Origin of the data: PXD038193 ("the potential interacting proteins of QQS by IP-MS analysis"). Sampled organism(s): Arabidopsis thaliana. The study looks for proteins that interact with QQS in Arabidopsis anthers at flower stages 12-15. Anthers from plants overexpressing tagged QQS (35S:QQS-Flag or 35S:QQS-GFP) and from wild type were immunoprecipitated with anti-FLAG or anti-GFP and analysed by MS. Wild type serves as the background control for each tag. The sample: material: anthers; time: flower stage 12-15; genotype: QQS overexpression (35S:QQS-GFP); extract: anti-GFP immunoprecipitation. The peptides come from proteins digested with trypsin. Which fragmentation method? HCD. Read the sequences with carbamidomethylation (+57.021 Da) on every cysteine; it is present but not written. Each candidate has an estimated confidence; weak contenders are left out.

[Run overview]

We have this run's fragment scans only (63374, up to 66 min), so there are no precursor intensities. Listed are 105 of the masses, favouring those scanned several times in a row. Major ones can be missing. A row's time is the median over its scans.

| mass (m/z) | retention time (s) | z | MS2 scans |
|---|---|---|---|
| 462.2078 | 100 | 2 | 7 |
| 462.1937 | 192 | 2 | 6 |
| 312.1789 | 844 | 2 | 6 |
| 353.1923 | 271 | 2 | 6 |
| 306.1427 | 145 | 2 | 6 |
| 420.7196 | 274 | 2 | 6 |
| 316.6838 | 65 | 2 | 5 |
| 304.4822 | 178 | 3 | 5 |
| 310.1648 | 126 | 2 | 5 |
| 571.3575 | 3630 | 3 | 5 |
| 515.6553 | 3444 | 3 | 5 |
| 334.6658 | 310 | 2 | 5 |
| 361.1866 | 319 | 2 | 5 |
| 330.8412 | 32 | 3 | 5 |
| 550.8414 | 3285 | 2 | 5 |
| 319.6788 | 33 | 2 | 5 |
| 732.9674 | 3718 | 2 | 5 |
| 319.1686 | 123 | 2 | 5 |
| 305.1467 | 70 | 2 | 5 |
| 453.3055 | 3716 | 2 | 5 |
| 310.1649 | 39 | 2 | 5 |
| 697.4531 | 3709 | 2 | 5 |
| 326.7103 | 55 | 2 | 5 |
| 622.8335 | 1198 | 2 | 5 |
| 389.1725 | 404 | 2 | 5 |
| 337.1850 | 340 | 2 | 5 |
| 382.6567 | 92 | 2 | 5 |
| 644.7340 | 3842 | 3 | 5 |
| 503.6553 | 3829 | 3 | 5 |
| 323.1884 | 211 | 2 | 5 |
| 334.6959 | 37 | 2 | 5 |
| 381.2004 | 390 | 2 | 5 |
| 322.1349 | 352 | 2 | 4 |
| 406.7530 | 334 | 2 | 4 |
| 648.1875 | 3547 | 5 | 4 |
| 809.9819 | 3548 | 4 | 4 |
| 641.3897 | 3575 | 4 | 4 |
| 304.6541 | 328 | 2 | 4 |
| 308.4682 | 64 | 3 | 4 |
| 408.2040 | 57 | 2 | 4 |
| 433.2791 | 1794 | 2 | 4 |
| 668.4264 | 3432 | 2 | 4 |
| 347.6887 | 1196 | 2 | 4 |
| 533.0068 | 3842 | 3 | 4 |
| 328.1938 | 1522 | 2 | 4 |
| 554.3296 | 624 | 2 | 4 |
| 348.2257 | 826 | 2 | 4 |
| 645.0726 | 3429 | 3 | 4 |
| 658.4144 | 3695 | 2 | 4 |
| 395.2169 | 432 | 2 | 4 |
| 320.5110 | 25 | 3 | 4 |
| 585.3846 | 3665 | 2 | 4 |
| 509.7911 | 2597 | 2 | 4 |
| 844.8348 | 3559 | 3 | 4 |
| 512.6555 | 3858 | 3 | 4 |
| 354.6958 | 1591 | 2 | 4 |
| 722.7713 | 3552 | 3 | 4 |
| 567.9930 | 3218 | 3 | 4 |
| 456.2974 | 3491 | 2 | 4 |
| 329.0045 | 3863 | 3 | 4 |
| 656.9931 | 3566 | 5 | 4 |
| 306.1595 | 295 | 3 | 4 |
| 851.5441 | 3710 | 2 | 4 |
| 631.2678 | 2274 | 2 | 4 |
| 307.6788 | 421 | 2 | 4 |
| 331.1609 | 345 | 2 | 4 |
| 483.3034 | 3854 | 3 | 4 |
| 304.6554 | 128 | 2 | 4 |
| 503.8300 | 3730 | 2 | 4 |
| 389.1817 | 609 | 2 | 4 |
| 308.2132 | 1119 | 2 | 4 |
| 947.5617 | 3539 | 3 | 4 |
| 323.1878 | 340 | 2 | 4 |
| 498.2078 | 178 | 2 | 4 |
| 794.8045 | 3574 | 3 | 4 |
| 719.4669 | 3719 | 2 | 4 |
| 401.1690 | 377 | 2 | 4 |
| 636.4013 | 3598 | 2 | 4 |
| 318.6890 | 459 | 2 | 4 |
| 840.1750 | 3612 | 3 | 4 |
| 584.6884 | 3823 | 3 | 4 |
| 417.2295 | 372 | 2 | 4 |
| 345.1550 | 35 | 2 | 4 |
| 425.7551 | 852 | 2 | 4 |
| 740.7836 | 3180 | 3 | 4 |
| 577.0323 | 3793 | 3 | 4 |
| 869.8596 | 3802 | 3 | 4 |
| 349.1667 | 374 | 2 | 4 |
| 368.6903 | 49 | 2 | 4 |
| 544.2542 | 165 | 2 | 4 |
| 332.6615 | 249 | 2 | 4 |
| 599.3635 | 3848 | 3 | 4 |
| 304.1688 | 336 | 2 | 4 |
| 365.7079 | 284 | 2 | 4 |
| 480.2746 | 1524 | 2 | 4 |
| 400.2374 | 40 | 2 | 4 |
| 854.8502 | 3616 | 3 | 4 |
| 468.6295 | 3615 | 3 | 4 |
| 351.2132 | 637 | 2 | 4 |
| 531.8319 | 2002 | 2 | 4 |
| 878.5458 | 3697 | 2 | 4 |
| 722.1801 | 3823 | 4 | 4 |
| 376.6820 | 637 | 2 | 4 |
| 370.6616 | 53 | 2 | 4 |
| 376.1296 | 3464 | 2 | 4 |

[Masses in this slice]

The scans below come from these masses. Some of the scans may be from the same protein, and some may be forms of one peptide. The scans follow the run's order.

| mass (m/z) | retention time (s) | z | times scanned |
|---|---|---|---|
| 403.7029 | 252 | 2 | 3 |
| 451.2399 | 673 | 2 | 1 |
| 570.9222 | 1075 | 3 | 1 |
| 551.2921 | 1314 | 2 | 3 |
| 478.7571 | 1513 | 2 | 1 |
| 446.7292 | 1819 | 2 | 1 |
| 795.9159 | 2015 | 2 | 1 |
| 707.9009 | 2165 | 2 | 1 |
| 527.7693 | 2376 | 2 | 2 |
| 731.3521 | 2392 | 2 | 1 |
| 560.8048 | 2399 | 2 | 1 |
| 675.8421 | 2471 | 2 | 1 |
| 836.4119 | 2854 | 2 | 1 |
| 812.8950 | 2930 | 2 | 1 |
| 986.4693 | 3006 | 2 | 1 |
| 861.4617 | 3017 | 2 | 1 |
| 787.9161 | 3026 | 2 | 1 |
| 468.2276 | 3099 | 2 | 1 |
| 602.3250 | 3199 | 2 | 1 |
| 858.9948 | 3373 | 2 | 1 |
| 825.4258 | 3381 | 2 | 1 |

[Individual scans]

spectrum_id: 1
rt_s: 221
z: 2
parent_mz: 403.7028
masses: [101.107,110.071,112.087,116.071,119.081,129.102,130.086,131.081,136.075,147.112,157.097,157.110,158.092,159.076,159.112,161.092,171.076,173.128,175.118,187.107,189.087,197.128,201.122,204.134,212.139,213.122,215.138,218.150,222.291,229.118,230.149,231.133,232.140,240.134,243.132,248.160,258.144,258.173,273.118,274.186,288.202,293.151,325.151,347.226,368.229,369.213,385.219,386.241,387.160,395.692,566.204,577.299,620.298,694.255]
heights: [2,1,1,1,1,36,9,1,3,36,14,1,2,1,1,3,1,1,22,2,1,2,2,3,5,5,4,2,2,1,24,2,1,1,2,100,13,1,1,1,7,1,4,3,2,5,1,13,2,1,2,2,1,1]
Peak assignments: nothing assigned
Peptide call: no confident match

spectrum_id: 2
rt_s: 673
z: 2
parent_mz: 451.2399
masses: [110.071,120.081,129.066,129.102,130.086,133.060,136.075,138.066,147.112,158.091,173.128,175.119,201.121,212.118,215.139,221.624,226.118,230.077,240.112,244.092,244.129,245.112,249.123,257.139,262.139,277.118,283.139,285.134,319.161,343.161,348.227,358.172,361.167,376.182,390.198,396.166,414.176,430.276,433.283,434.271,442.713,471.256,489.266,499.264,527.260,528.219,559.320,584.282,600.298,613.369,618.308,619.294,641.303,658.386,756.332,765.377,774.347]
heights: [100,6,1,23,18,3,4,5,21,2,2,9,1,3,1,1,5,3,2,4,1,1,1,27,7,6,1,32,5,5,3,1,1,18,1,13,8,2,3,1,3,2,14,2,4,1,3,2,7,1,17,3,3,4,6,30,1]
Peak assignments: 158.091 (y1-NH3), 175.119 (y1), 244.092 (b2), 343.161 (b3), 430.276 (y4), 559.320 (y5), 658.386 (y6)
Peptide call: DQVEAAIR (possible)

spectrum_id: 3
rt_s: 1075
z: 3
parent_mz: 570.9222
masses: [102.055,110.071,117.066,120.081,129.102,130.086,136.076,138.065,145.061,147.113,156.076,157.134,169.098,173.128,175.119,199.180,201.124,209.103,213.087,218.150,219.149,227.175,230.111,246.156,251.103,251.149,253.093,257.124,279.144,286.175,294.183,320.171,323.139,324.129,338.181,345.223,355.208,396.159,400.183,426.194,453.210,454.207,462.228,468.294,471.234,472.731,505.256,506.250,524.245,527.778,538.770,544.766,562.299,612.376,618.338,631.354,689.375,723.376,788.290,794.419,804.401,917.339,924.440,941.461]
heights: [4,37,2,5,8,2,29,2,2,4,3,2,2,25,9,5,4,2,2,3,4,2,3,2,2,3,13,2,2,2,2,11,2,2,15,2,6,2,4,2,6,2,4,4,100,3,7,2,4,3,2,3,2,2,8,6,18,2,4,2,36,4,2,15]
Peak assignments: 102.055 (Imm-E), 110.071 (Imm-H), 117.066 (a2), 129.102 (y1-H2O), 130.086 (y1-NH3), 136.076 (Imm-Y), 145.061 (b2), 147.113 (y1), 201.124 (y2-NH3), 218.150 (y2), 338.181 (y3-NH3), 355.208 (y3), 396.159 (b5), 462.228 (y7 2+), 468.294 (y4), 631.354 (y5), 788.290 (b9), 794.419 (y6), 917.339 (b10)
Peptide call: SGGGHGGYDEYYLHAK (confident)

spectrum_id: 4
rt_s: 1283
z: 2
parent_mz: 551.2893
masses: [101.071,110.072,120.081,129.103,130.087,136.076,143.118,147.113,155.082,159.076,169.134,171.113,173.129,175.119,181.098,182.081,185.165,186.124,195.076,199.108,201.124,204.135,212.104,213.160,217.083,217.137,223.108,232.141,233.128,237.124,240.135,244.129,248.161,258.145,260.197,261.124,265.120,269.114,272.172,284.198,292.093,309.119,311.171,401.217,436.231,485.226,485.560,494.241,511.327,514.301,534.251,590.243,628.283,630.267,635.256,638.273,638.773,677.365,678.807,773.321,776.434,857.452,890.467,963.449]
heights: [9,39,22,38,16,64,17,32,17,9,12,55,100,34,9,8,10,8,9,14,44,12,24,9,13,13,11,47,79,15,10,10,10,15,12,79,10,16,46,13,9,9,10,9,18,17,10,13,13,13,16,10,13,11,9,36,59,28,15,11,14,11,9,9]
Peak assignments: 136.076 (Imm-Y), 175.119 (y1), 195.076 (b2-NH3), 212.104 (b2), 272.172 (y2), 309.119 (b3-NH3), 401.217 (y3), 514.301 (y4), 677.365 (y5), 776.434 (y6)
Peptide call: NPNVYLEPR (confident)

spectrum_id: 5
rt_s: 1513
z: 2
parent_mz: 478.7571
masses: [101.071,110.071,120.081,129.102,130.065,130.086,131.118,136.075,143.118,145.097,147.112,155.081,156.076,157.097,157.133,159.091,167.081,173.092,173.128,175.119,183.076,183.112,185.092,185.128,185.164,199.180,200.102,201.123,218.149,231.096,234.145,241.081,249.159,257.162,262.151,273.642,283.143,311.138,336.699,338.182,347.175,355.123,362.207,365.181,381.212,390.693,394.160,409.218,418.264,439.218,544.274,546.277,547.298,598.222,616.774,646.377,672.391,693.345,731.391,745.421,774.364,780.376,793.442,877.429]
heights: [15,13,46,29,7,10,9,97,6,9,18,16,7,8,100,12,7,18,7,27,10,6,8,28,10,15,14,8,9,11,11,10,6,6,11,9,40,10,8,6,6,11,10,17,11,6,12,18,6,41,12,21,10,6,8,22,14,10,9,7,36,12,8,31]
Peak assignments: 120.081 (Imm-F), 129.102 (y1-H2O), 130.086 (y1-NH3), 136.075 (Imm-Y), 147.112 (y1), 201.123 (y2-NH3), 218.149 (y2), 283.143 (a2), 311.138 (b2), 418.264 (y4), 646.377 (y6), 793.442 (y7)
Peptide call: YFVESIAK (confident)
Further peaks fit a co-eluting peptide: LAQEDPSFHFSR, charge 3, m/z 478.56; its peaks: 175.119 (y1), 185.128 (b2), 262.151 (y2), 409.218 (y3), 546.277 (y4), 693.345 (y5), 780.376 (y6), 877.429 (y7)

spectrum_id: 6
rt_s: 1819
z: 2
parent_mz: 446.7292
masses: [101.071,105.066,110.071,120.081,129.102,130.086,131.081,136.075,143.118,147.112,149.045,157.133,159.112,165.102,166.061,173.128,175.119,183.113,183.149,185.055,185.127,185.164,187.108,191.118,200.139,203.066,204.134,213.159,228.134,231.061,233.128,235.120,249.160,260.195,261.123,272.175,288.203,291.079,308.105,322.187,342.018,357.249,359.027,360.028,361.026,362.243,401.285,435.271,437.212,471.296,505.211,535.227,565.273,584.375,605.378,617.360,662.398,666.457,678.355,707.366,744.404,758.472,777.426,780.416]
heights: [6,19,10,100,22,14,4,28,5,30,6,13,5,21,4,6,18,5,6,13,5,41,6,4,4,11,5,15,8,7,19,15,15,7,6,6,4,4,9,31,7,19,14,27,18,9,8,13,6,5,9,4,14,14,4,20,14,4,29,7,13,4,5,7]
Peak assignments: 120.081 (Imm-F), 175.119 (y1), 203.066 (a2), 228.134 (GGL internal), 231.061 (b2), 288.203 (y2), 435.271 (y3), 605.378 (y5), 662.398 (y6), 777.426 (y7)
Peptide call: DDGGLFLR (confident)

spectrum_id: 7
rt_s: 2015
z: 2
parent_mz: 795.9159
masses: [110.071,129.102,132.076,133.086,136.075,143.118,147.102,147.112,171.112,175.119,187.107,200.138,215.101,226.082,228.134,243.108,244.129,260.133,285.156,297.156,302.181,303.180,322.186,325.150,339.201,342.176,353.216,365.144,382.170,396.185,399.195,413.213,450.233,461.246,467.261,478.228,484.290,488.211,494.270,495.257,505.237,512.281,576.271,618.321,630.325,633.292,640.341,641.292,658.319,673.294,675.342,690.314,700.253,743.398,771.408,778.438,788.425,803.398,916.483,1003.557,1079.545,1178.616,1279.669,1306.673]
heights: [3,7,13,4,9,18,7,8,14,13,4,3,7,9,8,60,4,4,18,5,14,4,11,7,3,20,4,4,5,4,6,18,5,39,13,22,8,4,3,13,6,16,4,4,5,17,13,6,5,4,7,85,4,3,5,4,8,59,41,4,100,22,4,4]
Peak assignments: 136.075 (Imm-Y), 143.118 (a2), 171.112 (b2), 175.119 (y1), 200.138 (IN-CO internal), 228.134 (IN internal), 243.108 (NQ internal), 285.156 (b3), 303.180 (y2), 342.176 (NQV internal), 396.185 (b4-NH3), 413.213 (b4), 450.233 (y9-NH3 2+), 461.246 (y4), 484.290 (a5), 494.270 (b5-H2O), 495.257 (b5-NH3), 505.237 (NQVY internal), 512.281 (b5), 576.271 (y5), 633.292 (y6), 658.319 (b6-NH3), 673.294 (y7-NH3), 675.342 (b6), 690.314 (y7), 771.408 (b7-NH3), 788.425 (b7), 803.398 (y8), 916.483 (y9), 1079.545 (y10), 1178.616 (y11), 1306.673 (y12)
Peptide call: GINQVYIIGGDGTQR (confident)

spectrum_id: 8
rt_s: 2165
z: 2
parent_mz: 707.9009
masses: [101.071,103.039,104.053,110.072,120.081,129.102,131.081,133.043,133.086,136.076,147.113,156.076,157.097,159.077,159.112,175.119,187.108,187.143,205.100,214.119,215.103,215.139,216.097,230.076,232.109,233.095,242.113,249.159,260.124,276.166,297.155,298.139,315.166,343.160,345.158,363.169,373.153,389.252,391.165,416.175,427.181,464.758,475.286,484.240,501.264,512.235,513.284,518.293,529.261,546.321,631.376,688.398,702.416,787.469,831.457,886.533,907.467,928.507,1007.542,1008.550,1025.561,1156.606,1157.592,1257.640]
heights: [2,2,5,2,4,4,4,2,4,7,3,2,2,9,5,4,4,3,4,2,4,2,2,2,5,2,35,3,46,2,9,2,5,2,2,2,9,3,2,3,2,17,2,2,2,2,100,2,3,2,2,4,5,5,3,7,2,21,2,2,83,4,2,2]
Peak assignments: 101.071 (Imm-Q), 129.102 (y1-H2O), 147.113 (y1), 159.112 (a2), 187.108 (b2), 416.175 (b4), 475.286 (y4), 501.264 (a5), 512.235 (b5-NH3), 529.261 (b5), 546.321 (y5), 688.398 (y7), 787.469 (y8), 886.533 (y9)
Peptide call: SVDNIVVAAATVQK (probable)

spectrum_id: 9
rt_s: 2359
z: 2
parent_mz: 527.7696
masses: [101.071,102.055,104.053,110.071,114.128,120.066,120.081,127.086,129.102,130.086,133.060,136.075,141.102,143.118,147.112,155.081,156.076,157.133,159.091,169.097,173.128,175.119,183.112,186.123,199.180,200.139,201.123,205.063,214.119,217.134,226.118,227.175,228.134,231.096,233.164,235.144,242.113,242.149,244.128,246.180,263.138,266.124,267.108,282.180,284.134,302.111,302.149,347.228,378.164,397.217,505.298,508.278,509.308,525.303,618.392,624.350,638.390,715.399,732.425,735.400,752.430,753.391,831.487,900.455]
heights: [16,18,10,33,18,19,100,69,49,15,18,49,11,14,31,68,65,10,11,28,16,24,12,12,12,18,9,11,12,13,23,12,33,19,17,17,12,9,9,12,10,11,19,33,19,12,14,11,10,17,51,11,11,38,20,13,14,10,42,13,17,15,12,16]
Peak assignments: 101.071 (Imm-Q), 102.055 (Imm-E), 110.071 (Imm-H), 120.081 (Imm-F), 127.086 (a2), 155.081 (b2), 156.076 (y1), 266.124 (y2-H2O), 267.108 (y2-NH3), 284.134 (y2), 302.149 (b3), 397.217 (y3), 624.350 (y5), 753.391 (y6), 900.455 (y7)
Peptide call: GPFENLLQH (confident)

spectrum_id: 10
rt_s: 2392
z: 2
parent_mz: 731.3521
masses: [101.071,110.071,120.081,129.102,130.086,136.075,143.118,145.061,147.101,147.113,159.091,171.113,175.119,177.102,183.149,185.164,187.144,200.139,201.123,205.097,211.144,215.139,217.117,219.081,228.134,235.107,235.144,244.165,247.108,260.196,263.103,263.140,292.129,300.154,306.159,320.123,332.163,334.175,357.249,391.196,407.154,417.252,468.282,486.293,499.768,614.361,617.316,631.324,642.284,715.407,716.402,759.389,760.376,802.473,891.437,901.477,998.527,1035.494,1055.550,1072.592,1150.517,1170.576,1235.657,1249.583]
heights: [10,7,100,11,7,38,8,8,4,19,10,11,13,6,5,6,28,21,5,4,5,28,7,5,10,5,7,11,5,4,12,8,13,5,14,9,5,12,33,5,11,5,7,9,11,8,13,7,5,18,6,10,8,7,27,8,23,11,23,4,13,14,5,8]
Peak assignments: 101.071 (Imm-Q), 120.081 (Imm-F), 129.102 (y1-H2O), 130.086 (y1-NH3), 145.061 (b2), 147.113 (y1), 159.091 (Imm-W), 177.102 (GF-CO internal), 183.149 (PL-CO internal), 205.097 (GF internal), 211.144 (PL internal), 235.107 (FD-CO internal), 260.196 (y2), 263.103 (FD internal), 292.129 (b3), 320.123 (GFD internal), 357.249 (y3), 407.154 (b4), 468.282 (y4-H2O), 486.293 (y4), 499.768 (y8 2+), 642.284 (PWTQE internal), 901.477 (y7), 998.527 (y8), 1055.550 (y9), 1170.576 (y10)
Peptide call: SGFDGPWTQEPLK (confident)

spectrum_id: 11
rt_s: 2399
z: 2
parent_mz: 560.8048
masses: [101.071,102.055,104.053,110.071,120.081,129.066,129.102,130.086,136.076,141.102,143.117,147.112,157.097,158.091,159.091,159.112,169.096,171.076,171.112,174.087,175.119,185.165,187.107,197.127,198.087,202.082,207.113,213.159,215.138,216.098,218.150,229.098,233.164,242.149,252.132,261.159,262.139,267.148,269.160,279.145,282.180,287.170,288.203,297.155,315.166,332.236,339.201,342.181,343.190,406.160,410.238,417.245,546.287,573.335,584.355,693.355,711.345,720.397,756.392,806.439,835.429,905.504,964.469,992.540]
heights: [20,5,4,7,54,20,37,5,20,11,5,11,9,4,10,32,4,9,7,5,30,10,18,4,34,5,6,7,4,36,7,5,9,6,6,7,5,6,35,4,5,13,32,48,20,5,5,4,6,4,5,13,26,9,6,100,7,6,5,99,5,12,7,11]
Peak assignments: 101.071 (a2), 102.055 (Imm-E), 120.081 (Imm-F), 129.066 (b2), 158.091 (y1-NH3), 159.112 (SV-CO internal), 169.096 (SV-H2O internal), 175.119 (y1), 185.165 (VI-CO internal), 187.107 (SV internal), 198.087 (b3-H2O), 213.159 (VI internal), 216.098 (b3), 233.164 (IF-CO internal), 261.159 (IF internal), 287.170 (a4), 288.203 (y2), 297.155 (b4-H2O), 315.166 (b4), 406.160 (FEE internal), 410.238 (b5-H2O), 417.245 (y3), 546.287 (y4), 693.355 (y5), 806.439 (y6), 905.504 (y7), 992.540 (y8)
Peptide call: GASVIFEEIR (confident)

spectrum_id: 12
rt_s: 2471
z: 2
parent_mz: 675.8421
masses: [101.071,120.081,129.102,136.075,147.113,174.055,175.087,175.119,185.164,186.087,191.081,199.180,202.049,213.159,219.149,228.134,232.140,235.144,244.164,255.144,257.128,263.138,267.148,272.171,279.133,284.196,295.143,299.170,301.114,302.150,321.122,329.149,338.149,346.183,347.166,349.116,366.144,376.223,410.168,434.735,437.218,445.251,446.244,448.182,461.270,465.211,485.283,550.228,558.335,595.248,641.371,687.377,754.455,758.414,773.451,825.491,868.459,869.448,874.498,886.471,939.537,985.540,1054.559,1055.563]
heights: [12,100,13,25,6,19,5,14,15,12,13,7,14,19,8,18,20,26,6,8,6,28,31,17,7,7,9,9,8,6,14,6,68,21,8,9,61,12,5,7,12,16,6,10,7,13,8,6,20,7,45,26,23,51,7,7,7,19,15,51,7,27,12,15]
Peak assignments: 101.071 (Imm-Q), 120.081 (Imm-F), 175.119 (y1), 185.164 (LV-CO internal), 191.081 (a1), 213.159 (LV internal), 228.134 (VQ internal), 232.140 (y2), 299.170 (VQA internal), 338.149 (a2), 346.183 (y3), 366.144 (b2), 434.735 (y8-H2O 2+), 437.218 (a3), 445.251 (y4), 465.211 (b3), 558.335 (y5), 687.377 (y6), 758.414 (y7), 868.459 (y8-H2O), 869.448 (y8-NH3), 886.471 (y8), 985.540 (y9)
Peptide call: W[+31.9898]FVQAELVNGR (probable)

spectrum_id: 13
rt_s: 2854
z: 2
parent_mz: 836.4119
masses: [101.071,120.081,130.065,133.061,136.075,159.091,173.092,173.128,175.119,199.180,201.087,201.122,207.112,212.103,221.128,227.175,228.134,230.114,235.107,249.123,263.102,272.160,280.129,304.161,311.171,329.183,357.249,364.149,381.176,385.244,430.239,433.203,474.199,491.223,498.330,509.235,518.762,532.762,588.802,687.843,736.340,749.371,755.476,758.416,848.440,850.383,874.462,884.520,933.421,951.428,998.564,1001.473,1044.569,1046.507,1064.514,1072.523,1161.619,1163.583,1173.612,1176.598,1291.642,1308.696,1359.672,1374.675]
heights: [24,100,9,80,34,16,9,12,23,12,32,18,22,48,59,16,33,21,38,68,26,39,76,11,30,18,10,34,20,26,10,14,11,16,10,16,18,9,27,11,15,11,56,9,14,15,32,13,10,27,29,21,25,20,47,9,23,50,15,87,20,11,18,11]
Peak assignments: 101.071 (Imm-Q), 120.081 (Imm-F), 133.061 (y1), 159.091 (Imm-W), 173.128 (a2), 201.122 (b2), 263.102 (y2-NH3), 280.129 (y2), 311.171 (NTI-H2O internal), 329.183 (NTI internal), 364.149 (y3-NH3), 381.176 (y3), 491.223 (y4-H2O), 509.235 (y4), 532.762 (b9 2+), 687.843 (b12-H2O 2+), 736.340 (b6), 749.371 (PWHNTI internal), 850.383 (b7), 933.421 (b8-H2O), 951.428 (b8), 1046.507 (b9-H2O), 1064.514 (b9), 1163.583 (b10), 1291.642 (b11), 1374.675 (b12-H2O)
Peptide call: LSDPWHNTIVQTFN (confident)

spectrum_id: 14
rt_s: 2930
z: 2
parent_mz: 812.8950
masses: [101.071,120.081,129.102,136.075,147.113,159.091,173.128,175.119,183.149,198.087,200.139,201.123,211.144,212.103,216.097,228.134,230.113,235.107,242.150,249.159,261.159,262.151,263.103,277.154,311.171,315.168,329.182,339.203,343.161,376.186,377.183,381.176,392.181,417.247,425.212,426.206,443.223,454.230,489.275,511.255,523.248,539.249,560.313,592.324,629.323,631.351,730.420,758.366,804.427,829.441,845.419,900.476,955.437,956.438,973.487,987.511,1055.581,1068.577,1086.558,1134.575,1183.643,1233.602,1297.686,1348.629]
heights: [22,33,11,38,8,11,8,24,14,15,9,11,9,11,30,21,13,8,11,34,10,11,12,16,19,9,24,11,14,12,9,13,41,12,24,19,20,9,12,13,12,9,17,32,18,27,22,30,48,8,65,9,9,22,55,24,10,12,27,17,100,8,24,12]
Peak assignments: 101.071 (Imm-Q), 120.081 (Imm-F), 136.075 (Imm-Y), 175.119 (y1), 249.159 (a2), 277.154 (b2), 311.171 (LQS-H2O internal), 329.182 (LQS internal), 376.186 (DFL internal), 392.181 (b3), 417.247 (y3), 511.255 (a4), 539.249 (b4), 758.366 (y6), 955.437 (y8-H2O), 956.438 (y8-NH3), 1233.602 (y10), 1348.629 (y11)
Peptide call: LYDFLQSPEDLER (confident)

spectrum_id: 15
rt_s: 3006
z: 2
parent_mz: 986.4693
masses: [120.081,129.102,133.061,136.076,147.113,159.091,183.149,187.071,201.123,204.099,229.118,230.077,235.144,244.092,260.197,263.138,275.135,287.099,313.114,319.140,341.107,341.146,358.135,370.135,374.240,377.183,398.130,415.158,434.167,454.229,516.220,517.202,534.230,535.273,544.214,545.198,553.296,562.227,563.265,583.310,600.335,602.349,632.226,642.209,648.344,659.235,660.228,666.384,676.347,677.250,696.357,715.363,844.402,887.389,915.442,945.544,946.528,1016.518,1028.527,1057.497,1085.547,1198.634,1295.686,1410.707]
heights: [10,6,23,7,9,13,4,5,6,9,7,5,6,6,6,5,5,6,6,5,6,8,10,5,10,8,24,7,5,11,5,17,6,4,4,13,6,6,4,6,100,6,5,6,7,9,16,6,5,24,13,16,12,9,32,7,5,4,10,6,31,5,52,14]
Peak assignments: 120.081 (Imm-F), 129.102 (y1-H2O), 147.113 (y1), 230.077 (DN internal), 244.092 (b3), 260.197 (y2), 287.099 (GDN internal), 319.140 (NGF internal), 341.107 (b4-NH3), 341.146 (PEN internal), 358.135 (b4), 374.240 (y3), 398.130 (b5-NH3), 415.158 (b5), 434.167 (DNGF internal), 454.229 (PENL internal), 534.230 (a6), 544.214 (b6-H2O), 545.198 (b6-NH3), 562.227 (b6), 583.310 (y5-NH3), 600.335 (y5), 648.344 (y12 2+), 660.228 (b7-NH3), 677.250 (b7), 715.363 (y6), 844.402 (y7), 887.389 (b9), 915.442 (y8), 1028.527 (y9), 1057.497 (b11), 1085.547 (y10), 1198.634 (y11), 1295.686 (y12), 1410.707 (y13)
Peptide call: AGDNGFDPLGLAEDPENLK (confident)

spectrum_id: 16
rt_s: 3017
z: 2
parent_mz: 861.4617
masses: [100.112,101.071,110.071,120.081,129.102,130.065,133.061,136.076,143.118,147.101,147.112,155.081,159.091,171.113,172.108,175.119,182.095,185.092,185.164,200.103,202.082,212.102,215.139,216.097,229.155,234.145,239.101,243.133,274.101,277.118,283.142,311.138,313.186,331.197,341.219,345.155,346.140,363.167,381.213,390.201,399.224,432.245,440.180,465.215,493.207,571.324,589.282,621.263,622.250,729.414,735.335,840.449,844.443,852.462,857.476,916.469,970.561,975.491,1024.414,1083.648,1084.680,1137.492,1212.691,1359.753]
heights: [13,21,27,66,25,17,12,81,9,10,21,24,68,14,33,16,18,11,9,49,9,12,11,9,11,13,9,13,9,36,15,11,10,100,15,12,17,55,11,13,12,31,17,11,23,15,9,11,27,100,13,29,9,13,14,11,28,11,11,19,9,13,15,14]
Peak assignments: 101.071 (a1), 120.081 (Imm-F), 129.102 (y1-H2O), 136.076 (Imm-Y), 147.112 (y1), 172.108 (a2), 182.095 (b2-H2O), 185.092 (PS internal), 200.103 (b2), 215.139 (LT internal), 234.145 (y2), 243.133 (EL internal), 277.118 (FE internal), 283.142 (YF-CO internal), 311.138 (YF internal), 313.186 (y3-H2O), 331.197 (y3), 345.155 (b3-H2O), 346.140 (b3-NH3), 363.167 (b3), 390.201 (FEL internal), 399.224 (PSLT internal), 432.245 (y4), 440.180 (YFE internal), 493.207 (b4-NH3), 621.263 (b5-H2O), 622.250 (b5-NH3), 729.414 (y7), 735.335 (b6-NH3), 840.449 (y8-NH3), 852.462 (precursor-H2O 2+), 857.476 (y8), 970.561 (y9), 975.491 (b8-H2O), 1083.648 (y10), 1212.691 (y11), 1359.753 (y12)
Peptide call: QAYFELLQPSLTPSK (confident)

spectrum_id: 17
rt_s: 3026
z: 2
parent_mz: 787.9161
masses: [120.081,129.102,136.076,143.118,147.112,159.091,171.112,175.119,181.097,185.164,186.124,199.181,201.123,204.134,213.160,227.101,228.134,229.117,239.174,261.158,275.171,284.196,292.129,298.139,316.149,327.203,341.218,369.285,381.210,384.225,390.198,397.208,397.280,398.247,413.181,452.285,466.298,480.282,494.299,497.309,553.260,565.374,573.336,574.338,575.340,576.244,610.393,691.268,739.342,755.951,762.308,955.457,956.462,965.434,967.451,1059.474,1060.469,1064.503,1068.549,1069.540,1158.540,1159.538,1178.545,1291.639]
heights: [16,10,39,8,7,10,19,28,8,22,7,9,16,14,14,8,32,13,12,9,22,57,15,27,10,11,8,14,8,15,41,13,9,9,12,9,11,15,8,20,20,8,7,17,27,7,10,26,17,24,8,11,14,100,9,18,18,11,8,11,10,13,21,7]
Peak assignments: 129.102 (y1-H2O), 136.076 (Imm-Y), 143.118 (a2), 147.112 (y1), 159.091 (Imm-W), 171.112 (b2), 186.124 (y2-H2O), 204.134 (y2), 275.171 (y3), 284.196 (b3), 327.203 (INV internal), 341.218 (IIN internal), 369.285 (a4), 390.198 (y4), 397.280 (b4), 413.181 (PEW internal), 494.299 (b5-NH3), 553.260 (y5), 576.244 (PEWY internal), 610.393 (b6), 691.268 (PEWYD internal), 739.342 (y6), 762.308 (PEWYDA internal), 965.434 (y8), 1064.503 (y9), 1178.545 (y10), 1291.639 (y11)
Peptide call: IGIINVPEWYDAGK (confident)

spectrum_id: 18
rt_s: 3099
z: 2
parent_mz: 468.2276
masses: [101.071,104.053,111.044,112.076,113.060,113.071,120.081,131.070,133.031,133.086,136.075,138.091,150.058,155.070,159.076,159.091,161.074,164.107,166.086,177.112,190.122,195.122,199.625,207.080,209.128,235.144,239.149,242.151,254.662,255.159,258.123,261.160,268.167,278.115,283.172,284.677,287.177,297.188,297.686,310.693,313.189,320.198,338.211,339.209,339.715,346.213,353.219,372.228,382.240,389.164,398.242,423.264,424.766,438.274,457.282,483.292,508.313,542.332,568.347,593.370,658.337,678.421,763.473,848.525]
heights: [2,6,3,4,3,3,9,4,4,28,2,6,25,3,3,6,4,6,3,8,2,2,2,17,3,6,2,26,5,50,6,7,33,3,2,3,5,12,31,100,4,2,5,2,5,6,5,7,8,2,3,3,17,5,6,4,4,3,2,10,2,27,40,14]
Peak assignments: 104.053 (Imm-M), 150.058 (y1), 159.091 (Imm-W), 207.080 (y2), 258.123 (b2), 278.115 (y3), 389.164 (b3), 658.337 (b6)
Peptide call: WAMLGVAGM (possible)

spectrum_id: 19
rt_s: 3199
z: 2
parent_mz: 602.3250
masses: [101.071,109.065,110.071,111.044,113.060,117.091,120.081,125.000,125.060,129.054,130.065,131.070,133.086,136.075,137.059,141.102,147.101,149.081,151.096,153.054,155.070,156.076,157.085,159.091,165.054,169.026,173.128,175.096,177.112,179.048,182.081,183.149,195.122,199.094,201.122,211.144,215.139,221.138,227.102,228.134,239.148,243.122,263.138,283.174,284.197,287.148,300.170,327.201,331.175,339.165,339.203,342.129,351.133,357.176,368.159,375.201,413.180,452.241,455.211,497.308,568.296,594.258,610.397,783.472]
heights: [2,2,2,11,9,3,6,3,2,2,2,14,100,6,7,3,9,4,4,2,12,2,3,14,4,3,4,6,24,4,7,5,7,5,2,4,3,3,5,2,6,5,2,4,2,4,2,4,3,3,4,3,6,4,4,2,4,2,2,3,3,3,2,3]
Relative to scan 17, the neutral mass is about 371.18 Da lighter. The peaks in common include scan 17's b3 and b6. Moved by the same mass: scan 17's y5 to 182.081 (y1 here), y6 to 368.159 (y2 here), y8 to 594.258 (y4 here).
Peak assignments: 136.075 (Imm-Y), 159.091 (Imm-W), 182.081 (y1), 284.197 (b3), 368.159 (y2), 594.258 (y4), 610.397 (b6)
Peptide call: IGIINVPEWY (possible)

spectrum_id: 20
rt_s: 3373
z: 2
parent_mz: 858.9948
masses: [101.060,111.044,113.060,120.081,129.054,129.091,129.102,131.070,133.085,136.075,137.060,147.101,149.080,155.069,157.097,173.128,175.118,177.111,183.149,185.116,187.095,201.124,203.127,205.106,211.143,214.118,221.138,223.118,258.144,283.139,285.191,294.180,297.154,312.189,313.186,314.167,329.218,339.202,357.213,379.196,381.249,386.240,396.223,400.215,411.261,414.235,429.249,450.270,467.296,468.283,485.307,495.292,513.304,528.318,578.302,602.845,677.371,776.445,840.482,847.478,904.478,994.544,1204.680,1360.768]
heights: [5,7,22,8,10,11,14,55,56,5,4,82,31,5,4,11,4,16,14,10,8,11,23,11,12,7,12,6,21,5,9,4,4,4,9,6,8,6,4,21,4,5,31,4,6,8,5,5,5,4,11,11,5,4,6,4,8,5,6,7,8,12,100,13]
Peak assignments: 120.081 (Imm-F), 173.128 (a2), 175.118 (y1), 201.124 (b2), 214.118 (GVG internal), 258.144 (b3), 313.186 (GVGV internal), 329.218 (a4), 339.202 (b4-H2O), 357.213 (b4), 386.240 (a5), 396.223 (b5-H2O), 414.235 (b5), 429.249 (PIFA internal), 485.307 (a6), 495.292 (b6-H2O), 513.304 (b6), 528.318 (PIFAV internal), 578.302 (y4), 602.845 (y10 2+), 677.371 (y5), 776.445 (y6), 847.478 (y7), 994.544 (y8), 1204.680 (y10), 1360.768 (y12)
Peptide call: SIGVGVPIFAVVFQQR (confident)

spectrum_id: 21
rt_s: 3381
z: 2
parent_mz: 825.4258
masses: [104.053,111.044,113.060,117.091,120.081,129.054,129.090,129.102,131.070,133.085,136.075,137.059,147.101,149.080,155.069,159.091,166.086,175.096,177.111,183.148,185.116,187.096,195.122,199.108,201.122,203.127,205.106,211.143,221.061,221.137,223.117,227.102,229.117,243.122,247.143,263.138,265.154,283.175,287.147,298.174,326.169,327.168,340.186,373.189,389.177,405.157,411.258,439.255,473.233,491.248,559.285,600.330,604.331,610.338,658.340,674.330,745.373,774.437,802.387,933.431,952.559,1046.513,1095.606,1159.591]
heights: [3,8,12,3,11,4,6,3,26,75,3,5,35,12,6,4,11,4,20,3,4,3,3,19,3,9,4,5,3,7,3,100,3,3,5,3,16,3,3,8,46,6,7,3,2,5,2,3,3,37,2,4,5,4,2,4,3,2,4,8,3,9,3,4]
Peak assignments: 104.053 (Imm-M), 120.081 (Imm-F), 159.091 (Imm-W), 166.086 (y1), 247.143 (y2-H2O), 265.154 (y2), 405.157 (b3), 473.233 (y4-H2O), 491.248 (y4), 604.331 (y5), 674.330 (b6), 745.373 (b7), 802.387 (b8), 933.431 (b9), 1046.513 (b10), 1159.591 (b11)
Peptide call: WAM[+15.9949]LGVAGMLLPEVF (probable); W[+15.9949]AMLGVAGMLLPEVF (unlikely)
These differ only in where the modification sits.

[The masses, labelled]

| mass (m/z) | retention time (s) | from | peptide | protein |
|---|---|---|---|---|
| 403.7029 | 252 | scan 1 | no label | - |
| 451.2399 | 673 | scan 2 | DQVEAAIR (uncertain) | - |
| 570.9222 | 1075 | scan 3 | SGGGHGGYDEYYLHAK | SLL1 protein (A0A178WMI2) |
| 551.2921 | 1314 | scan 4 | NPNVYLEPR | EDS1 |
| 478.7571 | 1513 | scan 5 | YFVESIAK | ERDJ2B |
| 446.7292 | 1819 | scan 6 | DDGGLFLR | WNK1 |
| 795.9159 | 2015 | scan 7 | GINQVYIIGGDGTQR | PFK7 (or a close relative) |
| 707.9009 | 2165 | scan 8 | SVDNIVVAAATVQK | GTPase Der (A0A178VLJ5) |
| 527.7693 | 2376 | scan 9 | GPFENLLQH | LHCA4 |
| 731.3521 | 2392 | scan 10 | SGFDGPWTQEPLK | APX3 |
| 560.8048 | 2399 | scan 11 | GASVIFEEIR | PFK7 (or a close relative) |
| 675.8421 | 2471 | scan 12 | W[+31.9898]FVQAELVNGR | LHCA4 |
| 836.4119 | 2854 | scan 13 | LSDPWHNTIVQTFN | LHCA4 |
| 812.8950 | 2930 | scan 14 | LYDFLQSPEDLER | WNK1 |
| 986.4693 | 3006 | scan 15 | AGDNGFDPLGLAEDPENLK | LHCA4 |
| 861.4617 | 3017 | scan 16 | QAYFELLQPSLTPSK | ERDJ2B |
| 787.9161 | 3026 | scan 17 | IGIINVPEWYDAGK | LHCA4 |
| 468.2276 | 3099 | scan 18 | WAMLGVAGM (uncertain) | LHCA4, if the peptide is right |
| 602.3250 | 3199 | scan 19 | IGIINVPEWY (uncertain) | LHCA4, if the peptide is right |
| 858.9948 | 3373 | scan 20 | SIGVGVPIFAVVFQQR | SLL1 protein (A0A178WMI2) |
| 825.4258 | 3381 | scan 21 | WAM[+15.9949]LGVAGMLLPEVF (site uncertain) | LHCA4 |

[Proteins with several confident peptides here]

- Scans 3 and 20: 2 peptides of SLL1 protein (AXX17_At1g66160, A0A178WMI2). These scans cover residues 38-53 and 77-92 of its 97 residues.
- Scans 5 and 16: 2 peptides of DnaJ protein ERDJ2B (ERDJ2B, F4JIN3). These scans cover residues 139-146 and 230-244 of its 661 residues.
- Scans 6 and 14: 2 peptides of Serine/threonine-protein kinase WNK1 (WNK1, Q9CAV6). These scans cover residues 57-69 and 399-406 of its 700 residues.
- Scans 7 and 11: 2 peptides of ATP-dependent 6-phosphofructokinase 7 (PFK7, Q9C5J7). These scans cover residues 180-204 of its 485 residues. Each could also come from a close relative.
- Scans 9, 12, 13, 15, 17 and 21: 6 peptides of Chlorophyll a-b binding protein 4, chloroplastic (LHCA4, P27521). These scans cover residues 72-116, 119-132 and 229-251 of its 251 residues. Scans 18 and 19 may belong here too.